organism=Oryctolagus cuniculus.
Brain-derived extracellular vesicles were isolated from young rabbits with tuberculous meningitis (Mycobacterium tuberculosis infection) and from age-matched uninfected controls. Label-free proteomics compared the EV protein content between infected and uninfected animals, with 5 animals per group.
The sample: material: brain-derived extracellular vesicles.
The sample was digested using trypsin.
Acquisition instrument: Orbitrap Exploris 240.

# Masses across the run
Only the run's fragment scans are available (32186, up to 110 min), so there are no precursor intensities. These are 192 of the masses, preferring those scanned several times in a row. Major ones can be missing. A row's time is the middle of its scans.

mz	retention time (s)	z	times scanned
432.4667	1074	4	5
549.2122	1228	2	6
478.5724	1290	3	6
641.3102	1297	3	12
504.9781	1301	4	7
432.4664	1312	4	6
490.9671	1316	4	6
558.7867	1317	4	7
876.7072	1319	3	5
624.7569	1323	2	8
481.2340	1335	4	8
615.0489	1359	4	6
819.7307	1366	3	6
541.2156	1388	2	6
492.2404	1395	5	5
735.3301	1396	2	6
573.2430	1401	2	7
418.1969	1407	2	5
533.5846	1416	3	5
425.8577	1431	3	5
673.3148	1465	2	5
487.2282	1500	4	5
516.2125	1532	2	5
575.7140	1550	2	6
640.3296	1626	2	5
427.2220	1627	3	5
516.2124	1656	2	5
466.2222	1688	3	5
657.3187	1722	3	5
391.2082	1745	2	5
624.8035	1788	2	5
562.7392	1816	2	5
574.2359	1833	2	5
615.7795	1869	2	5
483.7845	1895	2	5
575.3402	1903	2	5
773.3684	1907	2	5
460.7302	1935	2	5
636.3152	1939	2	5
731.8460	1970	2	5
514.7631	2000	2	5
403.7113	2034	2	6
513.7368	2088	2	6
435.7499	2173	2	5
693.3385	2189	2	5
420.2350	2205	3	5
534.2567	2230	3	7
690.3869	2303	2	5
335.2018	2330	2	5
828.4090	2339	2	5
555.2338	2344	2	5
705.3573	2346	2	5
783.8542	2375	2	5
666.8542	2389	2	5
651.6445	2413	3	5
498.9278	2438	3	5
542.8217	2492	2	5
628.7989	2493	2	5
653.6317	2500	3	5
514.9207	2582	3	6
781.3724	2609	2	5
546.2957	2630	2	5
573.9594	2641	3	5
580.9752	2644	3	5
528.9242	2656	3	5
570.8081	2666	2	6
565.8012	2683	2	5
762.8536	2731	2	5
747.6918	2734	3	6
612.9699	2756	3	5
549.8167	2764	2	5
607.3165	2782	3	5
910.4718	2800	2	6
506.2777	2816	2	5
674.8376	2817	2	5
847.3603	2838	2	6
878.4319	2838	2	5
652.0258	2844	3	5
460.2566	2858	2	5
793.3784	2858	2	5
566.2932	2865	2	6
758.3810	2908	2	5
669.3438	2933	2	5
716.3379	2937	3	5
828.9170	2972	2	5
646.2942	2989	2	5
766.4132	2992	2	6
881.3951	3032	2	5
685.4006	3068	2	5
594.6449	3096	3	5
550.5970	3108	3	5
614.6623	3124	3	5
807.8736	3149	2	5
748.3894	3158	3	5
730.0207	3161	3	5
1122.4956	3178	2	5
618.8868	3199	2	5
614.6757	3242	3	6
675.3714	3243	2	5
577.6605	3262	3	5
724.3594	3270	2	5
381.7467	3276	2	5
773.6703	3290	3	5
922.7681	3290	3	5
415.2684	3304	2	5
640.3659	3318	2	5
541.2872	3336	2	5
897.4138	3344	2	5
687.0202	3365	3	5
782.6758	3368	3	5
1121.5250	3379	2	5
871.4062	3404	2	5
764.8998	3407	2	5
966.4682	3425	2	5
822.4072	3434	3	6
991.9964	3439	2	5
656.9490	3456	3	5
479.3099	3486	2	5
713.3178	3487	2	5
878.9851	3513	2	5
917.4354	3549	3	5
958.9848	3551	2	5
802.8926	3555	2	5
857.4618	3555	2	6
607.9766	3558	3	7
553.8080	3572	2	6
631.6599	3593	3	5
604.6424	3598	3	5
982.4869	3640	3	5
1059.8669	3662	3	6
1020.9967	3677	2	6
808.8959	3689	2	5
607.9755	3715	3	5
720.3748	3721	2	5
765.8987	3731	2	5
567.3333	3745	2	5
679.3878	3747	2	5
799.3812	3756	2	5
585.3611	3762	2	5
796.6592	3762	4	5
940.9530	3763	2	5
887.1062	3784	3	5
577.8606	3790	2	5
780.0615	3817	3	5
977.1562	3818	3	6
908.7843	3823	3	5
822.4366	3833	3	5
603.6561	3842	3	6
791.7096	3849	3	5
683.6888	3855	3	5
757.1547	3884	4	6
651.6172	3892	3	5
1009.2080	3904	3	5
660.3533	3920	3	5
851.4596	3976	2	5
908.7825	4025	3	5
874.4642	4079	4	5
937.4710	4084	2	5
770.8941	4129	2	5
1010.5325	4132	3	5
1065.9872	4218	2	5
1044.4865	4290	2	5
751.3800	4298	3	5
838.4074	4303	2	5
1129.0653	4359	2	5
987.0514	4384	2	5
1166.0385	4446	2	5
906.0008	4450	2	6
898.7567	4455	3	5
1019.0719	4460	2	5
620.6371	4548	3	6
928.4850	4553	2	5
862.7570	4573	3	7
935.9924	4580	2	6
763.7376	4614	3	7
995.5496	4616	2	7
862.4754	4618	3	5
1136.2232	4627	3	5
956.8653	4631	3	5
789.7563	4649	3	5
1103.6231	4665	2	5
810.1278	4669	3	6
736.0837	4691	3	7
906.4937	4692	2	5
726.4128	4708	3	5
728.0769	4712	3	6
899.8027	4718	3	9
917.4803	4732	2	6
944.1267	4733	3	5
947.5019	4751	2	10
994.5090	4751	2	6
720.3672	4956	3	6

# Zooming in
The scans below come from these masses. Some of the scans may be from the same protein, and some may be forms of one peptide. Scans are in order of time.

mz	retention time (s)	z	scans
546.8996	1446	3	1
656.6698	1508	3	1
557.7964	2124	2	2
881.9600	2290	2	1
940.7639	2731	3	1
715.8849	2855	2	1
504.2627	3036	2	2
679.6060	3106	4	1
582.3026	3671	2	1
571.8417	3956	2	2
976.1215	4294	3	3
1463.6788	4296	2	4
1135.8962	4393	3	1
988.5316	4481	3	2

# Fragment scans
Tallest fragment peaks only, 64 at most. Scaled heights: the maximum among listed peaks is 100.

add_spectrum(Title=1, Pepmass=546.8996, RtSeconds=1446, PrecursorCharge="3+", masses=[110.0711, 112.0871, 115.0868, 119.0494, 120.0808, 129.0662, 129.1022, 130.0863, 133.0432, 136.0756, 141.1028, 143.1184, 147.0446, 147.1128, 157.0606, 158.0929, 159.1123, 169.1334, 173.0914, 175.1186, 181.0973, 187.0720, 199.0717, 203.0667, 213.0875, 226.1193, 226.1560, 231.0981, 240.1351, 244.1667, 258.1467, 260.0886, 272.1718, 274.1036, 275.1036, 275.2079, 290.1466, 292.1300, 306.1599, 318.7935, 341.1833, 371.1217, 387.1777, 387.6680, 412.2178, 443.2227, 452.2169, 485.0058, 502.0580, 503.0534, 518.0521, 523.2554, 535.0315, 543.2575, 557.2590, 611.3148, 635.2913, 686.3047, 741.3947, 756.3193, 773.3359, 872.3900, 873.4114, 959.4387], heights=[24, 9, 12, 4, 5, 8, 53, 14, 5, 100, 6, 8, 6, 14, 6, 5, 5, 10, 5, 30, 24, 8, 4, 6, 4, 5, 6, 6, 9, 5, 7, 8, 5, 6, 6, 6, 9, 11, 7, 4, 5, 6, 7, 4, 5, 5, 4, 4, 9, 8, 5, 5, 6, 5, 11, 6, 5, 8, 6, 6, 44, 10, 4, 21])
Likeliest peptide: YQSDGESVSENHMR 99%
Interpreted peaks: 110.0711 -> immonium H, 112.0871 -> immonium R-NH3, 136.0756 -> immonium Y, 158.0929 -> y1-NH3, 175.1186 -> y1, 187.0720 -> int(GE), 203.0667 -> int(SD), 260.0886 -> int(SDG), 274.1036 -> int(GES), 275.1036 -> b2-NH3, 292.1300 -> b2, 306.1599 -> y2, 387.1777 -> y6^2+, 443.2227 -> y3, 557.2590 -> y4, 686.3047 -> y5, 756.3193 -> y6-NH3, 773.3359 -> y6, 959.4387 -> y8

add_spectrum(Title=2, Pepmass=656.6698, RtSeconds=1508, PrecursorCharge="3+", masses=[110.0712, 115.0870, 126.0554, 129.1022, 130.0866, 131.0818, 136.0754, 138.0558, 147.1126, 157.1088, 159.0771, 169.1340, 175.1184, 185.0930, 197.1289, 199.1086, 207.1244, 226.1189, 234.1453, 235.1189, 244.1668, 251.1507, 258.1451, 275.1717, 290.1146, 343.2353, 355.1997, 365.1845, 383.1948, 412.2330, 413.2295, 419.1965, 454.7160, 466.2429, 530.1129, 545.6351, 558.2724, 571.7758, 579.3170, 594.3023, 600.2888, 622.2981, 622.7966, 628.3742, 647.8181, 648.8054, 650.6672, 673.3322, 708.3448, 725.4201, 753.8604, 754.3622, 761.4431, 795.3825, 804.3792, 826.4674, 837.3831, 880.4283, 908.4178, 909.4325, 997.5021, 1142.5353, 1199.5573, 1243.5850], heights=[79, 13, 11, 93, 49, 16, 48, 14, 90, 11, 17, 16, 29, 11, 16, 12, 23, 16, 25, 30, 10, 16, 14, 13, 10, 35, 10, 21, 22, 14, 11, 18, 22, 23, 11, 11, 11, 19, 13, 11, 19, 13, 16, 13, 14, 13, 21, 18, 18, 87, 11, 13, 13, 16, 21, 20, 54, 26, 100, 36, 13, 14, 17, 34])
Likeliest peptide: RPPDQNEAPHTPPSTPVK 99%
Interpreted peaks: 110.0712 -> immonium H, 129.1022 -> y1-H2O, 130.0866 -> y1-NH3, 147.1126 -> y1, 169.1340 -> int(PV-CO), 185.0930 -> int(PS), 197.1289 -> int(PV), 199.1086 -> int(TP), 207.1244 -> int(PH-CO), 235.1189 -> int(PH), 343.2353 -> y3, 383.1948 -> int(TPPS), 419.1965 -> b7^2+, 454.7160 -> b8^2+, 466.2429 -> b4, 571.7758 -> b10^2+, 579.3170 -> int(PPSTPV), 594.3023 -> b5, 622.2981 -> b11^2+, 622.7966 -> b11^2+ iso1, 628.3742 -> y6, 650.6672 -> prec-H2O^3+, 708.3448 -> b6, 725.4201 -> y7, 753.8604 -> b14-H2O^2+, 754.3622 -> b14-NH3^2+, 804.3792 -> b15-H2O^2+, 826.4674 -> y8, 837.3831 -> b7, 880.4283 -> a8, 908.4178 -> b8, 1142.5353 -> b10, 1243.5850 -> b11

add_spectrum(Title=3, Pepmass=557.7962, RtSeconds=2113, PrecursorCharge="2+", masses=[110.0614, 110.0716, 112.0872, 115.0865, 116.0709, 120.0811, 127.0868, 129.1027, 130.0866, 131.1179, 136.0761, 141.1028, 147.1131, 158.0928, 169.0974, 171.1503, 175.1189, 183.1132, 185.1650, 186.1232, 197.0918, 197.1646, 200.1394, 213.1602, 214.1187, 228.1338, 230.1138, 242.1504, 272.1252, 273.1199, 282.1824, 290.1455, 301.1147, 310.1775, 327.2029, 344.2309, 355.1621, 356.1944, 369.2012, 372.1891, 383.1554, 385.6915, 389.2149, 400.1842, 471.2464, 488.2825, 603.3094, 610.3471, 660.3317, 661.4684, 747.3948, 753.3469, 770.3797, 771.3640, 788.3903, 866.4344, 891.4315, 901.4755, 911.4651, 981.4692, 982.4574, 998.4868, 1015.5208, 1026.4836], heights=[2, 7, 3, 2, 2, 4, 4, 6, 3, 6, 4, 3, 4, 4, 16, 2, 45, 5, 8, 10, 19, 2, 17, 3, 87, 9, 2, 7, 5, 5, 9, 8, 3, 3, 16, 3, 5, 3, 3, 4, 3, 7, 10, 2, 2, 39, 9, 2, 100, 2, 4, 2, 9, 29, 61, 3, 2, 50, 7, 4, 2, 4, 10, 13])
Likeliest peptide: VNLQGDVVDR 99%
Interpreted peaks: 112.0872 -> immonium R-NH3, 158.0928 -> y1-NH3, 175.1189 -> y1, 186.1232 -> a2, 197.0918 -> b2-NH3, 200.1394 -> int(NL-CO), 214.1187 -> b2, 228.1338 -> int(NL), 242.1504 -> int(LQ), 272.1252 -> int(GDV), 273.1199 -> y2-NH3, 290.1455 -> y2, 301.1147 -> int(QGD), 310.1775 -> b3-NH3, 327.2029 -> b3, 356.1944 -> int(NLQ), 372.1891 -> y3-NH3, 385.6915 -> y7-H2O^2+, 389.2149 -> y3, 400.1842 -> int(QGDV), 488.2825 -> y4, 603.3094 -> y5, 660.3317 -> y6, 770.3797 -> y7-H2O, 771.3640 -> y7-NH3, 788.3903 -> y7, 901.4755 -> y8, 998.4868 -> y9-NH3, 1015.5208 -> y9

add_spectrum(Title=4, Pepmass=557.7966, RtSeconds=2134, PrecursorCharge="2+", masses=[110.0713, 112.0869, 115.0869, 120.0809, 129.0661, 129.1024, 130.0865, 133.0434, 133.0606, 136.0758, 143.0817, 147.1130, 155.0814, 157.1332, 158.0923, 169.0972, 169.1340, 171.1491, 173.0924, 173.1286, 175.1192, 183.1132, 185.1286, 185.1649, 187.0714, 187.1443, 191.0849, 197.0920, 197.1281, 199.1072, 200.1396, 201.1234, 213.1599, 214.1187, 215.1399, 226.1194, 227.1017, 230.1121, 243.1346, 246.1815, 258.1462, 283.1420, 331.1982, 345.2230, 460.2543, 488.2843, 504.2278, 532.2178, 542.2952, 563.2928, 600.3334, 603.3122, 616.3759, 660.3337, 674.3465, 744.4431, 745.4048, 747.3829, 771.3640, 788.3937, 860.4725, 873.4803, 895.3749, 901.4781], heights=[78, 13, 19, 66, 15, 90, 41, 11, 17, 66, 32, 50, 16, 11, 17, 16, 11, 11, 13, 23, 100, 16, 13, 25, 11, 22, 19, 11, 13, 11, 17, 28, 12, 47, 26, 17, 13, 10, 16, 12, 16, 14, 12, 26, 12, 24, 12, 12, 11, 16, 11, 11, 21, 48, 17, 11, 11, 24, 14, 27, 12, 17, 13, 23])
Same precursor as scan 3 and at about the same time. Recurring here: scan 3's b2, y1, y4, y5, y6, y7 and y8.
Likeliest peptide: VNLQGDVVDR 99%
Interpreted peaks: 112.0869 -> immonium R-NH3, 158.0923 -> y1-NH3, 175.1192 -> y1, 197.0920 -> b2-NH3, 214.1187 -> b2, 488.2843 -> y4, 603.3122 -> y5, 660.3337 -> y6, 771.3640 -> y7-NH3, 788.3937 -> y7, 901.4781 -> y8

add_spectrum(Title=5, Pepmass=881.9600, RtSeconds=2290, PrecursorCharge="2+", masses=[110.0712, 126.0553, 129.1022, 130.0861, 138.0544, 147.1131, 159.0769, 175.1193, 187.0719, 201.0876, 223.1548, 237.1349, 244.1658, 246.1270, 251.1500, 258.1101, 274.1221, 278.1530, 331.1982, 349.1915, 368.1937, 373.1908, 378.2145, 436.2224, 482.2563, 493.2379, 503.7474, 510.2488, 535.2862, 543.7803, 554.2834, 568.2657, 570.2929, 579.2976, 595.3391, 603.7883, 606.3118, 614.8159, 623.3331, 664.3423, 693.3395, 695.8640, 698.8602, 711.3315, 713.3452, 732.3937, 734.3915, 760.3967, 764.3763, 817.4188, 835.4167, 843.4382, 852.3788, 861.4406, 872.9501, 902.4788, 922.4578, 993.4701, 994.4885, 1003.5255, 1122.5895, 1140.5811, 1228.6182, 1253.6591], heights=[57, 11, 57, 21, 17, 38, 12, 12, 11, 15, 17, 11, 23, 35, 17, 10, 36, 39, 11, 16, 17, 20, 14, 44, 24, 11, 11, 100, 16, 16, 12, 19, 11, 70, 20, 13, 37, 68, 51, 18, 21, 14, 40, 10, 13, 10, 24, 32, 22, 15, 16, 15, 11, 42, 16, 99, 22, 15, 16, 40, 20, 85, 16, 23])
Likeliest peptide: C(+57.02)IVHIHTPAGAAVSAMK 99%
Interpreted peaks: 110.0712 -> immonium H, 129.1022 -> y1-H2O, 130.0861 -> y1-NH3, 147.1131 -> y1, 159.0769 -> int(SA), 223.1548 -> int(HI-CO), 237.1349 -> int(VH), 246.1270 -> a2, 251.1500 -> int(HI), 274.1221 -> b2, 278.1530 -> y2, 349.1915 -> y3, 368.1937 -> int(PAGAA), 373.1908 -> b3, 436.2224 -> y4, 482.2563 -> a4, 510.2488 -> b4, 535.2862 -> y5, 543.7803 -> b10^2+, 570.2929 -> b11-H2O^2+, 579.2976 -> b11^2+, 595.3391 -> a5, 614.8159 -> b12^2+, 623.3331 -> b5, 664.3423 -> b13^2+, 695.8640 -> y14^2+, 698.8602 -> b14-H2O^2+, 732.3937 -> a6, 734.3915 -> y8, 760.3967 -> b6, 843.4382 -> b7-H2O, 861.4406 -> b7, 872.9501 -> prec-H2O^2+, 902.4788 -> y10, 1003.5255 -> y11, 1140.5811 -> y12, 1228.6182 -> b12, 1253.6591 -> y13

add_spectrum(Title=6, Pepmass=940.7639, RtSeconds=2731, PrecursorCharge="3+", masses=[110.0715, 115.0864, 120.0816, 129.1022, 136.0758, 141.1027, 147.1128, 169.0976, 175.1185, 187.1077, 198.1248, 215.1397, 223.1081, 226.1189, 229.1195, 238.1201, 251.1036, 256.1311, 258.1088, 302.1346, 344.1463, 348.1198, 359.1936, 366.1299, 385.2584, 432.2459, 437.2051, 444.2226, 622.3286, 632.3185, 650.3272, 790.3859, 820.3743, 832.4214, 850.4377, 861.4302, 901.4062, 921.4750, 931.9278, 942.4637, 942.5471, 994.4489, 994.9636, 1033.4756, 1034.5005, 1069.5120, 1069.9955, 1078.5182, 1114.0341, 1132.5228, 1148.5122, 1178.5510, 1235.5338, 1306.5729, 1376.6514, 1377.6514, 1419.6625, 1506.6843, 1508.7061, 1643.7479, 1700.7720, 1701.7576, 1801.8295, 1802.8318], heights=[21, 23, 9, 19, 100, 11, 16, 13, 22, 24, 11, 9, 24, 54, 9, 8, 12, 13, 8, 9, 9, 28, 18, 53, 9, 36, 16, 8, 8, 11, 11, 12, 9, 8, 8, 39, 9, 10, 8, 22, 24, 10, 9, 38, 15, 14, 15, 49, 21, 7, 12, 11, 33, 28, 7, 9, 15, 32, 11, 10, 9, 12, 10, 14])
Likeliest peptide: YSDVEAPASVTGHSLASDGDAGTC(+57.02)SPLR 99%
Interpreted peaks: 110.0715 -> immonium H, 136.0758 -> immonium Y, 141.1027 -> int(AP-CO), 169.0976 -> int(AP), 175.1185 -> y1, 187.1077 -> int(SV), 223.1081 -> a2, 229.1195 -> int(VE), 238.1201 -> int(PAS-H2O), 251.1036 -> b2, 256.1311 -> int(PAS), 302.1346 -> int(SDV), 344.1463 -> int(DVE), 348.1198 -> b3-H2O, 359.1936 -> int(ASVT), 366.1299 -> b3, 385.2584 -> y3, 632.3185 -> y5, 790.3859 -> y7, 861.4302 -> y8, 901.4062 -> y18^2+, 994.4489 -> y20^2+, 1033.4756 -> y10, 1069.5120 -> y22-H2O^2+, 1069.9955 -> y22-NH3^2+, 1078.5182 -> y22^2+, 1114.0341 -> y23^2+, 1148.5122 -> y11, 1178.5510 -> y24^2+, 1235.5338 -> y12, 1306.5729 -> y13, 1419.6625 -> y14, 1506.6843 -> y15, 1643.7479 -> y16, 1700.7720 -> y17, 1801.8295 -> y18, 1802.8318 -> y18 iso1

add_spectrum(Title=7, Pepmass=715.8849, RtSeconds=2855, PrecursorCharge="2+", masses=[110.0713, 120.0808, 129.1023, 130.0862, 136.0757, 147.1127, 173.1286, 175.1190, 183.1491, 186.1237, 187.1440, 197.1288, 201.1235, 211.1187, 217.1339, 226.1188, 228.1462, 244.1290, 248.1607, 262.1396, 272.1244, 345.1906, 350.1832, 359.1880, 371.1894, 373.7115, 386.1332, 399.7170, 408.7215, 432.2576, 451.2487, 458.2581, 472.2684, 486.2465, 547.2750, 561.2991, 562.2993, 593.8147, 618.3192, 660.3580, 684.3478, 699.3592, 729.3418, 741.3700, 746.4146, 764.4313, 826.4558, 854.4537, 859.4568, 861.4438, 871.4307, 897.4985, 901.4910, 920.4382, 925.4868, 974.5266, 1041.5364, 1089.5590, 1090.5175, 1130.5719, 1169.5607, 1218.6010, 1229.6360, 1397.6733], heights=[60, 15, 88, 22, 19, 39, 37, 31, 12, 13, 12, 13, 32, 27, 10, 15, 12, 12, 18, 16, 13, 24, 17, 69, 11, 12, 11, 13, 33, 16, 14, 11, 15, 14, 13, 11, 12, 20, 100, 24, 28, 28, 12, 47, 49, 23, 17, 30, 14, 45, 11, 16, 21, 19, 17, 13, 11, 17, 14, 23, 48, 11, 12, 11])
Likeliest peptide: (+42.01)-SSQLNLERAKDK 90%
Interpreted peaks: 129.1023 -> y1-H2O, 130.0862 -> y1-NH3, 147.1127 -> y1, 244.1290 -> y2-H2O, 262.1396 -> y2, 373.7115 -> y6^2+, 746.4146 -> y6, 1041.5364 -> b9
Probably mixed in: ARPFPDGLAEDIDKGEVSAR [z=3] - 175.1190 -> y1, 228.1462 -> b2, 432.2576 -> y4, 472.2684 -> b4, 561.2991 -> y5, 618.3192 -> y6, 684.3478 -> b6, 741.3700 -> b7, 854.4537 -> b8, 861.4438 -> y8, 925.4868 -> b9, 974.5266 -> y9, 1089.5590 -> y10, 1169.5607 -> b11, 1218.6010 -> y11, 1397.6733 -> b13

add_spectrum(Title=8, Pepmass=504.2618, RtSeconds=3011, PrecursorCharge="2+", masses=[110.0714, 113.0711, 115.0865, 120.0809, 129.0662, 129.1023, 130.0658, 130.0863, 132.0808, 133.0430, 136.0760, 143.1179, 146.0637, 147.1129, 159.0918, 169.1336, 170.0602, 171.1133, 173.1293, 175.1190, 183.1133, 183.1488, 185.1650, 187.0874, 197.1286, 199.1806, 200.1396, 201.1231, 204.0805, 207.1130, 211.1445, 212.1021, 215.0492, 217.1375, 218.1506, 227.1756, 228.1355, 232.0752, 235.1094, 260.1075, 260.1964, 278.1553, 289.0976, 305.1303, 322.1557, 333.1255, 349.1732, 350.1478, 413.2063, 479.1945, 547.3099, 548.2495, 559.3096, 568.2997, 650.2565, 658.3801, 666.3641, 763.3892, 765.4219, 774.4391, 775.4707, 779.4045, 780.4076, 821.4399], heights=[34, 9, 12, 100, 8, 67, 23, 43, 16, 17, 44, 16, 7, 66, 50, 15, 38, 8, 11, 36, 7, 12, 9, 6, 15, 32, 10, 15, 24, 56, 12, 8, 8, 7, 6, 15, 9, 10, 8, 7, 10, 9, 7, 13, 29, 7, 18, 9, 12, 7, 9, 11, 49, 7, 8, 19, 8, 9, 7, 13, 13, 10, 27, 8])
Likeliest peptide: WYVPLSDK 99%
Interpreted peaks: 129.1023 -> y1-H2O, 130.0863 -> y1-NH3, 136.0760 -> immonium Y, 147.1129 -> y1, 159.0918 -> immonium W, 322.1557 -> a2, 349.1732 -> y3, 350.1478 -> b2, 413.2063 -> int(PLSD), 559.3096 -> y5, 658.3801 -> y6, 821.4399 -> y7

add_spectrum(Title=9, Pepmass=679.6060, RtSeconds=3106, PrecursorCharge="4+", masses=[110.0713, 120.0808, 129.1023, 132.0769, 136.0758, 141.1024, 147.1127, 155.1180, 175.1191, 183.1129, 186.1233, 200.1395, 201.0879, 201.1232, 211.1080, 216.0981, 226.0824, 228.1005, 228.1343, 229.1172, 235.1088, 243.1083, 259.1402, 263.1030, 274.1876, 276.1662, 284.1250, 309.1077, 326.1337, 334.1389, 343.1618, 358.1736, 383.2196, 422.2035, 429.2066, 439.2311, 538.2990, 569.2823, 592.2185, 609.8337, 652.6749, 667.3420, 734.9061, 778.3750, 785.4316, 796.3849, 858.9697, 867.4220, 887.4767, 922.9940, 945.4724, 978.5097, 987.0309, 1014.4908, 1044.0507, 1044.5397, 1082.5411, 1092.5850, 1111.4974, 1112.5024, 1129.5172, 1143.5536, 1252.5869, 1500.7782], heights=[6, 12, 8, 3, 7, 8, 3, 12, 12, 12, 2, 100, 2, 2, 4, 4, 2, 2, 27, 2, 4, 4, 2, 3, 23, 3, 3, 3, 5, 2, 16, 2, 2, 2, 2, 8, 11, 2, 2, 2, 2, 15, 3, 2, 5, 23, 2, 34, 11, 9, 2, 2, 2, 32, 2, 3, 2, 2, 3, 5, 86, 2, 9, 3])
Likeliest peptide: GSTNLGVNQAGFTLHSAIYAARPDVR 90%
Interpreted peaks: 110.0713 -> immonium H, 120.0808 -> immonium F, 136.0758 -> immonium Y, 175.1191 -> y1, 228.1005 -> b3-H2O, 274.1876 -> y2, 609.8337 -> y11^2+, 734.9061 -> y13^2+, 785.4316 -> y14^2+, 858.9697 -> y15^2+, 887.4767 -> y16^2+, 922.9940 -> y17^2+, 978.5097 -> y18-NH3^2+, 987.0309 -> y18^2+, 1044.0507 -> y19^2+, 1129.5172 -> b12-NH3
Probably mixed in: NIDFAEEVYTR [z=2] - 228.1343 -> b2, 276.1662 -> y2, 343.1618 -> b3, 439.2311 -> y3, 538.2990 -> y4, 667.3420 -> y5, 796.3849 -> y6, 867.4220 -> y7, 1014.4908 -> y8

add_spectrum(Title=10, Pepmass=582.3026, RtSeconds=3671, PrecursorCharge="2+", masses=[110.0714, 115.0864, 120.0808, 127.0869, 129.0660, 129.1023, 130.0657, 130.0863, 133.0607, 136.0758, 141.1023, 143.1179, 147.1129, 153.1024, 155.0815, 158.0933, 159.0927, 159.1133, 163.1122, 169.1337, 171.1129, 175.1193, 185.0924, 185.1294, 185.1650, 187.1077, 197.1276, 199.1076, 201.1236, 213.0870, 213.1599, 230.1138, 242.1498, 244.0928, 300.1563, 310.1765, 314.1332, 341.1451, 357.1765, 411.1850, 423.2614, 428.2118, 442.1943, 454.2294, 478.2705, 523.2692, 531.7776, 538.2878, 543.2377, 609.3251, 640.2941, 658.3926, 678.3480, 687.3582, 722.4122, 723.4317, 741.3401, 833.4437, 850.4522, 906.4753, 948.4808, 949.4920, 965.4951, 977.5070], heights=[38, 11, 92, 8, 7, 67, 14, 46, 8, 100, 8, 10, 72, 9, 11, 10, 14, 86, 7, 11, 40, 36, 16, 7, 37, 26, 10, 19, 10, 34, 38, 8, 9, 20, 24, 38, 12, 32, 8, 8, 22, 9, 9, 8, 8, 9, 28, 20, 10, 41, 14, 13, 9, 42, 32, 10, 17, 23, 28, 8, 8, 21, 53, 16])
Likeliest peptide: ASADPGLEIYK 98%
Interpreted peaks: 129.1023 -> y1-H2O, 130.0863 -> y1-NH3, 136.0758 -> immonium Y, 147.1129 -> y1, 230.1138 -> b3, 300.1563 -> int(GLE), 310.1765 -> y2, 341.1451 -> int(ADPG), 423.2614 -> y3, 442.1943 -> b5, 722.4122 -> y6, 741.3401 -> b8

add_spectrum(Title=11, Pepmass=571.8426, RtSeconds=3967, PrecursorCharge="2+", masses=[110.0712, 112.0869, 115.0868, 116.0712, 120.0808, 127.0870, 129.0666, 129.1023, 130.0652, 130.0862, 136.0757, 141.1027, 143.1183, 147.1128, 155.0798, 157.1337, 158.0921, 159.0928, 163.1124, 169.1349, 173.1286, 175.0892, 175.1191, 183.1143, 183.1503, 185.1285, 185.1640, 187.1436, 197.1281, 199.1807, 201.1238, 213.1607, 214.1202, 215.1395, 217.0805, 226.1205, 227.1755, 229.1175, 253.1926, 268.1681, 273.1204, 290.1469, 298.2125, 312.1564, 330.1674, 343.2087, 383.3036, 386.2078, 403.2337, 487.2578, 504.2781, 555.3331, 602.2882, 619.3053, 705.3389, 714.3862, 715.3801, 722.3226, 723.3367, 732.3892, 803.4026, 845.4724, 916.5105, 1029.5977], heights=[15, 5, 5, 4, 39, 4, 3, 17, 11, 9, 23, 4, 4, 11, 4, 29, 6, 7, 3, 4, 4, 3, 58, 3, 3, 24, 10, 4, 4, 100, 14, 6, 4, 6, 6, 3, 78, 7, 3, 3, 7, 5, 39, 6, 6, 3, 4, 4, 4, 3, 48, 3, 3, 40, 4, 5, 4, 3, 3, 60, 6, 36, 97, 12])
Likeliest peptide: LLALLDTLDR 99%
Interpreted peaks: 112.0869 -> immonium R-NH3, 157.1337 -> int(LA-CO), 158.0921 -> y1-NH3, 175.1191 -> y1, 185.1285 -> int(LA), 187.1436 -> int(TL-CO), 197.1281 -> int(TL-H2O), 199.1807 -> a2, 201.1238 -> int(LD-CO), 215.1395 -> int(TL), 217.0805 -> int(DT), 227.1755 -> b2, 229.1175 -> int(LD), 273.1204 -> y2-NH3, 290.1469 -> y2, 298.2125 -> b3, 312.1564 -> int(LDT-H2O), 330.1674 -> int(LDT), 386.2078 -> y3-NH3, 403.2337 -> y3, 504.2781 -> y4, 619.3053 -> y5, 732.3892 -> y6, 845.4724 -> y7, 916.5105 -> y8, 1029.5977 -> y9

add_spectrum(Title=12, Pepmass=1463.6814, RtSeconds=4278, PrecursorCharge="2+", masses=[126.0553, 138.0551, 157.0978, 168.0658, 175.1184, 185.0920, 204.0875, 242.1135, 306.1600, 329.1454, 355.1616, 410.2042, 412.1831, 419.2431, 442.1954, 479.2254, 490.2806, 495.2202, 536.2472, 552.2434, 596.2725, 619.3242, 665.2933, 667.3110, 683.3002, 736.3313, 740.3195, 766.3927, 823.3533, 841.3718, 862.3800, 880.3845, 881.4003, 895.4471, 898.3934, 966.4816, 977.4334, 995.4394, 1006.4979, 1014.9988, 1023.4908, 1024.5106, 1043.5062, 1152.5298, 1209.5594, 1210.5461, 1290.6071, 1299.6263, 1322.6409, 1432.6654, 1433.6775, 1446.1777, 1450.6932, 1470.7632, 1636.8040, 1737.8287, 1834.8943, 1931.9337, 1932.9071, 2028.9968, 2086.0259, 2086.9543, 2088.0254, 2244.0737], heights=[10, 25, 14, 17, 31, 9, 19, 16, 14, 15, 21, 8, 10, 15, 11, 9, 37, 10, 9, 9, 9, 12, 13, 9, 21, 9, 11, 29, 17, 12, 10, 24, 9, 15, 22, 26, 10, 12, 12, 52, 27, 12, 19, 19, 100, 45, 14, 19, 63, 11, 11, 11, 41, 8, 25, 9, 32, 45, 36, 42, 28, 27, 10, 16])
Likeliest peptide: SPGSPAGEGTGPPPTWQIGEQEFEALMR 99%
Interpreted peaks: 157.0978 -> a2, 175.1184 -> y1, 185.0920 -> b2, 242.1135 -> b3, 306.1600 -> y2, 329.1454 -> b4, 355.1616 -> int(PAGE), 410.2042 -> int(PGSPA), 412.1831 -> int(PAGEG), 419.2431 -> y3, 479.2254 -> b6-H2O, 490.2806 -> y4, 536.2472 -> b7-H2O, 619.3242 -> y5, 665.2933 -> b8-H2O, 683.3002 -> b8, 740.3195 -> b9, 766.3927 -> y6, 823.3533 -> b10-H2O, 841.3718 -> b10, 880.3845 -> b11-H2O, 895.4471 -> y7, 898.3934 -> b11, 966.4816 -> y16^2+, 977.4334 -> b12-H2O, 995.4394 -> b12, 1006.4979 -> y17-NH3^2+, 1014.9988 -> y17^2+, 1023.4908 -> y8, 1043.5062 -> y18^2+, 1152.5298 -> y9, 1209.5594 -> y10, 1290.6071 -> b15, 1299.6263 -> y24^2+, 1322.6409 -> y11, 1433.6775 -> y12-NH3, 1450.6932 -> y12, 1636.8040 -> y13, 1737.8287 -> y14, 1834.8943 -> y15, 1931.9337 -> y16, 2028.9968 -> y17, 2086.0259 -> y18, 2244.0737 -> y20

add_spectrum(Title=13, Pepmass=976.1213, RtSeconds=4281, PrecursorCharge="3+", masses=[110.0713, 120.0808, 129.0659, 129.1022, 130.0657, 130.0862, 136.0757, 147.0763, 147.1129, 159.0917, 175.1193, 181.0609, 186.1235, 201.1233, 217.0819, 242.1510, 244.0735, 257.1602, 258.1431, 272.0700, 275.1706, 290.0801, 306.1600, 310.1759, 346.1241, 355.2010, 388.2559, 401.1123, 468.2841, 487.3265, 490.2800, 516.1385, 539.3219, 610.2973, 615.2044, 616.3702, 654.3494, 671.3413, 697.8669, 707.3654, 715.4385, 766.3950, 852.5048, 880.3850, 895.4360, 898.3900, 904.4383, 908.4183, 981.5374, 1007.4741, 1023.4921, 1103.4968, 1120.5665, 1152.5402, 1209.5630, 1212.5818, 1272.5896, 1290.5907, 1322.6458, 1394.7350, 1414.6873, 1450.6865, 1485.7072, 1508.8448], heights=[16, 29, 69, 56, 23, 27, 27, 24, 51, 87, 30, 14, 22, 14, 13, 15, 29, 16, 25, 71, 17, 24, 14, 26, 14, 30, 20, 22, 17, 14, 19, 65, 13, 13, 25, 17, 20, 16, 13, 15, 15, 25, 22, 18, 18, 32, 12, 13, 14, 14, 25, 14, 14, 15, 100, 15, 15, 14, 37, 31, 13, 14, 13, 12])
Same neutral mass as scan 12, in a different charge state and at about the same time. Shared peaks include scan 12's y4, y6, y7, y8, y9, y10, y11 and y12.
Likeliest peptide: SPGSPAGEGTGPPPTWQIGEQEFEALMR 90%
Interpreted peaks: 120.0808 -> immonium F, 159.0917 -> immonium W, 175.1193 -> y1, 306.1600 -> y2, 490.2800 -> y4, 610.2973 -> int(PPTWQ), 766.3950 -> y6, 880.3850 -> b11-H2O, 895.4360 -> y7, 898.3900 -> b11, 1023.4921 -> y8, 1152.5402 -> y9, 1209.5630 -> y10, 1272.5896 -> b15-H2O, 1290.5907 -> b15, 1322.6458 -> y11, 1450.6865 -> y12
Probably mixed in: EC(+57.02)EDVMDWINDKEAIVTSEELGQDLEHVEVLQK [z=4] - 147.1129 -> y1, 275.1706 -> y2, 290.0801 -> b2, 388.2559 -> y3, 487.3265 -> y4, 616.3702 -> y5, 715.4385 -> y6, 981.5374 -> y8, 1394.7350 -> y12

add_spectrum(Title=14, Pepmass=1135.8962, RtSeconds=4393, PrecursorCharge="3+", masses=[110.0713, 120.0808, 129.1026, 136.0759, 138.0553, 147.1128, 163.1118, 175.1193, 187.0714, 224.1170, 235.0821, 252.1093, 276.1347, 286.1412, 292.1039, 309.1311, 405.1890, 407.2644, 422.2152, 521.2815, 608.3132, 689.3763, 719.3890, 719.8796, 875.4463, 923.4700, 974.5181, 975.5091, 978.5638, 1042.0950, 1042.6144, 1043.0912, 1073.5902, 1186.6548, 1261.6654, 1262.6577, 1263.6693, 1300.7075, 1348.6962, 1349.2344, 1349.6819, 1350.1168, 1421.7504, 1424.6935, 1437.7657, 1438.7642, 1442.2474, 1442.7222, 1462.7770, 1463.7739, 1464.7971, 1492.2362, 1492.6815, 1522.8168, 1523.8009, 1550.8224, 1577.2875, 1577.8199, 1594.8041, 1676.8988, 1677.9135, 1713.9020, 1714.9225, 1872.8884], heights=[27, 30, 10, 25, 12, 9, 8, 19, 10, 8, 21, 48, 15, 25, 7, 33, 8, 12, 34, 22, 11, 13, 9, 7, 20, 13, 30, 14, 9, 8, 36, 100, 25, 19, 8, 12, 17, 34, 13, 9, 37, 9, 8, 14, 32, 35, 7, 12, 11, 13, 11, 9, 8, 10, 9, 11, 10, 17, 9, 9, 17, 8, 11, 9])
Likeliest peptide: NHGLVSVGESAEEAFYYIHNLVVAC(+57.02)EIQVR with an M+2 precursor 85%; or another sequence or form 15%
Interpreted peaks: 110.0713 -> immonium H, 120.0808 -> immonium F, 136.0759 -> immonium Y, 175.1193 -> y1, 187.0714 -> int(GE), 224.1170 -> a2, 235.0821 -> b2-NH3, 252.1093 -> b2, 286.1412 -> int(VGE), 292.1039 -> b3-NH3, 309.1311 -> b3, 405.1890 -> b4-NH3, 422.2152 -> b4, 521.2815 -> b5, 608.3132 -> b6, 689.3763 -> b7-H2O, 719.3890 -> y12^2+, 875.4463 -> y7, 974.5181 -> y8, 1073.5902 -> y9, 1186.6548 -> y10, 1300.7075 -> y11, 1437.7657 -> y12, 1438.7642 -> y12 iso1, 1550.8224 -> y13, 1713.9020 -> y14

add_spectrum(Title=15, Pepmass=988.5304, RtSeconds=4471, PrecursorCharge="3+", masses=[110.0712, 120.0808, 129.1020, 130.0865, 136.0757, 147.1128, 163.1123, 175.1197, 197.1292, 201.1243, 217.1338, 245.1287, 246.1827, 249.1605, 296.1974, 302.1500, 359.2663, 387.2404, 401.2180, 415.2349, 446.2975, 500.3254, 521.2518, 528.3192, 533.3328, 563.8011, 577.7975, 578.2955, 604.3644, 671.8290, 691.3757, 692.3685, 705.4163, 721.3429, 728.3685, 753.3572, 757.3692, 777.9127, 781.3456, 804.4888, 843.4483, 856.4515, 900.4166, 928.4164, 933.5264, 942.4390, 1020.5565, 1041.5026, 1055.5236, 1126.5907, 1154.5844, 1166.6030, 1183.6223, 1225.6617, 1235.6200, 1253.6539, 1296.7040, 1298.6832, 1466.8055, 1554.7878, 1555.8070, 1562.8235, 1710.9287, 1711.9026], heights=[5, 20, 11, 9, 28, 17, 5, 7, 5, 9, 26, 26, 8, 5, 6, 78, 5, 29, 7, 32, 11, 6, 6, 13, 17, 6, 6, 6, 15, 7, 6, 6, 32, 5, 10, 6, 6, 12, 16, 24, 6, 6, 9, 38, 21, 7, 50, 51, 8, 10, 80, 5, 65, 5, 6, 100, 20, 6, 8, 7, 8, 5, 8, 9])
Likeliest peptide: VSAEQEHFLIVPFGLLYSEVTASSLVK 99%
Interpreted peaks: 110.0712 -> immonium H, 120.0808 -> immonium F, 129.1020 -> y1-H2O, 130.0865 -> y1-NH3, 136.0757 -> immonium Y, 147.1128 -> y1, 197.1292 -> int(VP), 201.1243 -> int(VT), 217.1338 -> int(PF-CO), 245.1287 -> int(PF), 246.1827 -> y2, 302.1500 -> int(PFG), 359.2663 -> y3, 401.2180 -> int(VPFG), 415.2349 -> int(PFGL), 446.2975 -> y4, 521.2518 -> b9^2+, 528.3192 -> int(PFGLL), 533.3328 -> y5, 577.7975 -> b10^2+, 578.2955 -> b10^2+ iso1, 604.3644 -> y6, 705.4163 -> y7, 753.3572 -> a7, 777.9127 -> b14^2+, 781.3456 -> b7, 804.4888 -> y8, 900.4166 -> a8, 928.4164 -> b8, 933.5264 -> y9, 1020.5565 -> y10, 1041.5026 -> b9, 1126.5907 -> a10, 1154.5844 -> b10, 1166.6030 -> y11-NH3, 1183.6223 -> y11, 1225.6617 -> a11, 1253.6539 -> b11, 1296.7040 -> y12, 1466.8055 -> y14, 1554.7878 -> b14, 1710.9287 -> y16

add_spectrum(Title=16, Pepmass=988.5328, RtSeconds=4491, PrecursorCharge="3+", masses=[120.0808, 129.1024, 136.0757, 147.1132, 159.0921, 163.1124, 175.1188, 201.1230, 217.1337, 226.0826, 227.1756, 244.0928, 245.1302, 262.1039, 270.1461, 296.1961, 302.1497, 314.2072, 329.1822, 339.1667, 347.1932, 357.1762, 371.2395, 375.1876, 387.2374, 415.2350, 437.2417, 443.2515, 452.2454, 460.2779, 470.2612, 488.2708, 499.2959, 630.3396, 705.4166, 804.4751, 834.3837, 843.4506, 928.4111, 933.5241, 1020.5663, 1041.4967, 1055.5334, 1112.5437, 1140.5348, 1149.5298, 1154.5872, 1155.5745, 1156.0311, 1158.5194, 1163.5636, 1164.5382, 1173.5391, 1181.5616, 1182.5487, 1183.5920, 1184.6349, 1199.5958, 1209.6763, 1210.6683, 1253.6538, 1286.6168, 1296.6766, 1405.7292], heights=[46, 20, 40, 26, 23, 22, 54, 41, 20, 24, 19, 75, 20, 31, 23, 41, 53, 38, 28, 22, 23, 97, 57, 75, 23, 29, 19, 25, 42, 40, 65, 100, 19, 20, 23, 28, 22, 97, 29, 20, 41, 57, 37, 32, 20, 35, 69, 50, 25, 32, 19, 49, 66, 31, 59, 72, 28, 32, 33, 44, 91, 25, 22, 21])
Same precursor as scan 15 and at about the same time. Shared peaks include that scan's b9, b10, b11, y1, y7, y8, y9 and y10.
Likeliest peptide: VSAEQEHFLIVPFGLLYSEVTASSLVK 90%
Interpreted peaks: 120.0808 -> immonium F, 129.1024 -> y1-H2O, 136.0757 -> immonium Y, 147.1132 -> y1, 705.4166 -> y7, 804.4751 -> y8, 928.4111 -> b8, 933.5241 -> y9, 1020.5663 -> y10, 1041.4967 -> b9, 1154.5872 -> b10, 1253.6538 -> b11

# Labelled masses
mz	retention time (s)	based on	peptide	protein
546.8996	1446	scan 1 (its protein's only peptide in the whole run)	YQSDGESVSENHMR	CYP20A1 (rests on one peptide)
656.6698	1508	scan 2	RPPDQNEAPHTPPSTPVK	ADD1
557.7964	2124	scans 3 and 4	VNLQGDVVDR	ADD1
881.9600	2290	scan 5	C(+57.02)IVHIHTPAGAAVSAMK	ADD1
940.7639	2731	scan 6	YSDVEAPASVTGHSLASDGDAGTC(+57.02)SPLR	ADD1
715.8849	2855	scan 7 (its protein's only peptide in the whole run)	(+42.01)-SSQLNLERAKDK	MAGED1 (rests on one peptide)
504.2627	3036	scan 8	WYVPLSDK	AP1S2
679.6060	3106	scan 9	GSTNLGVNQAGFTLHSAIYAARPDVR	ADD1
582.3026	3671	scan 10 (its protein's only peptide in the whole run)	ASADPGLEIYK	CCDC134 (rests on one peptide)
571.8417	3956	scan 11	LLALLDTLDR	PTPA
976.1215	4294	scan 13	SPGSPAGEGTGPPPTWQIGEQEFEALMR	ADD1
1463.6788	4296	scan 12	SPGSPAGEGTGPPPTWQIGEQEFEALMR	ADD1
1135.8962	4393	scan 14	NHGLVSVGESAEEAFYYIHNLVVAC(+57.02)EIQVR with an M+2 precursor	ADD1
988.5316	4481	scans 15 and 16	VSAEQEHFLIVPFGLLYSEVTASSLVK	ADD1

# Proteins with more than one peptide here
- Scans 2, 3, 4, 5, 6, 9, 12, 13, 14, 15 and 16: 8 peptides of Alpha-adducin (ADD1, G1TVT1). These scans cover residues 173-252, 301-330, 355-382, 407-434 and 590-607 of its 622 residues.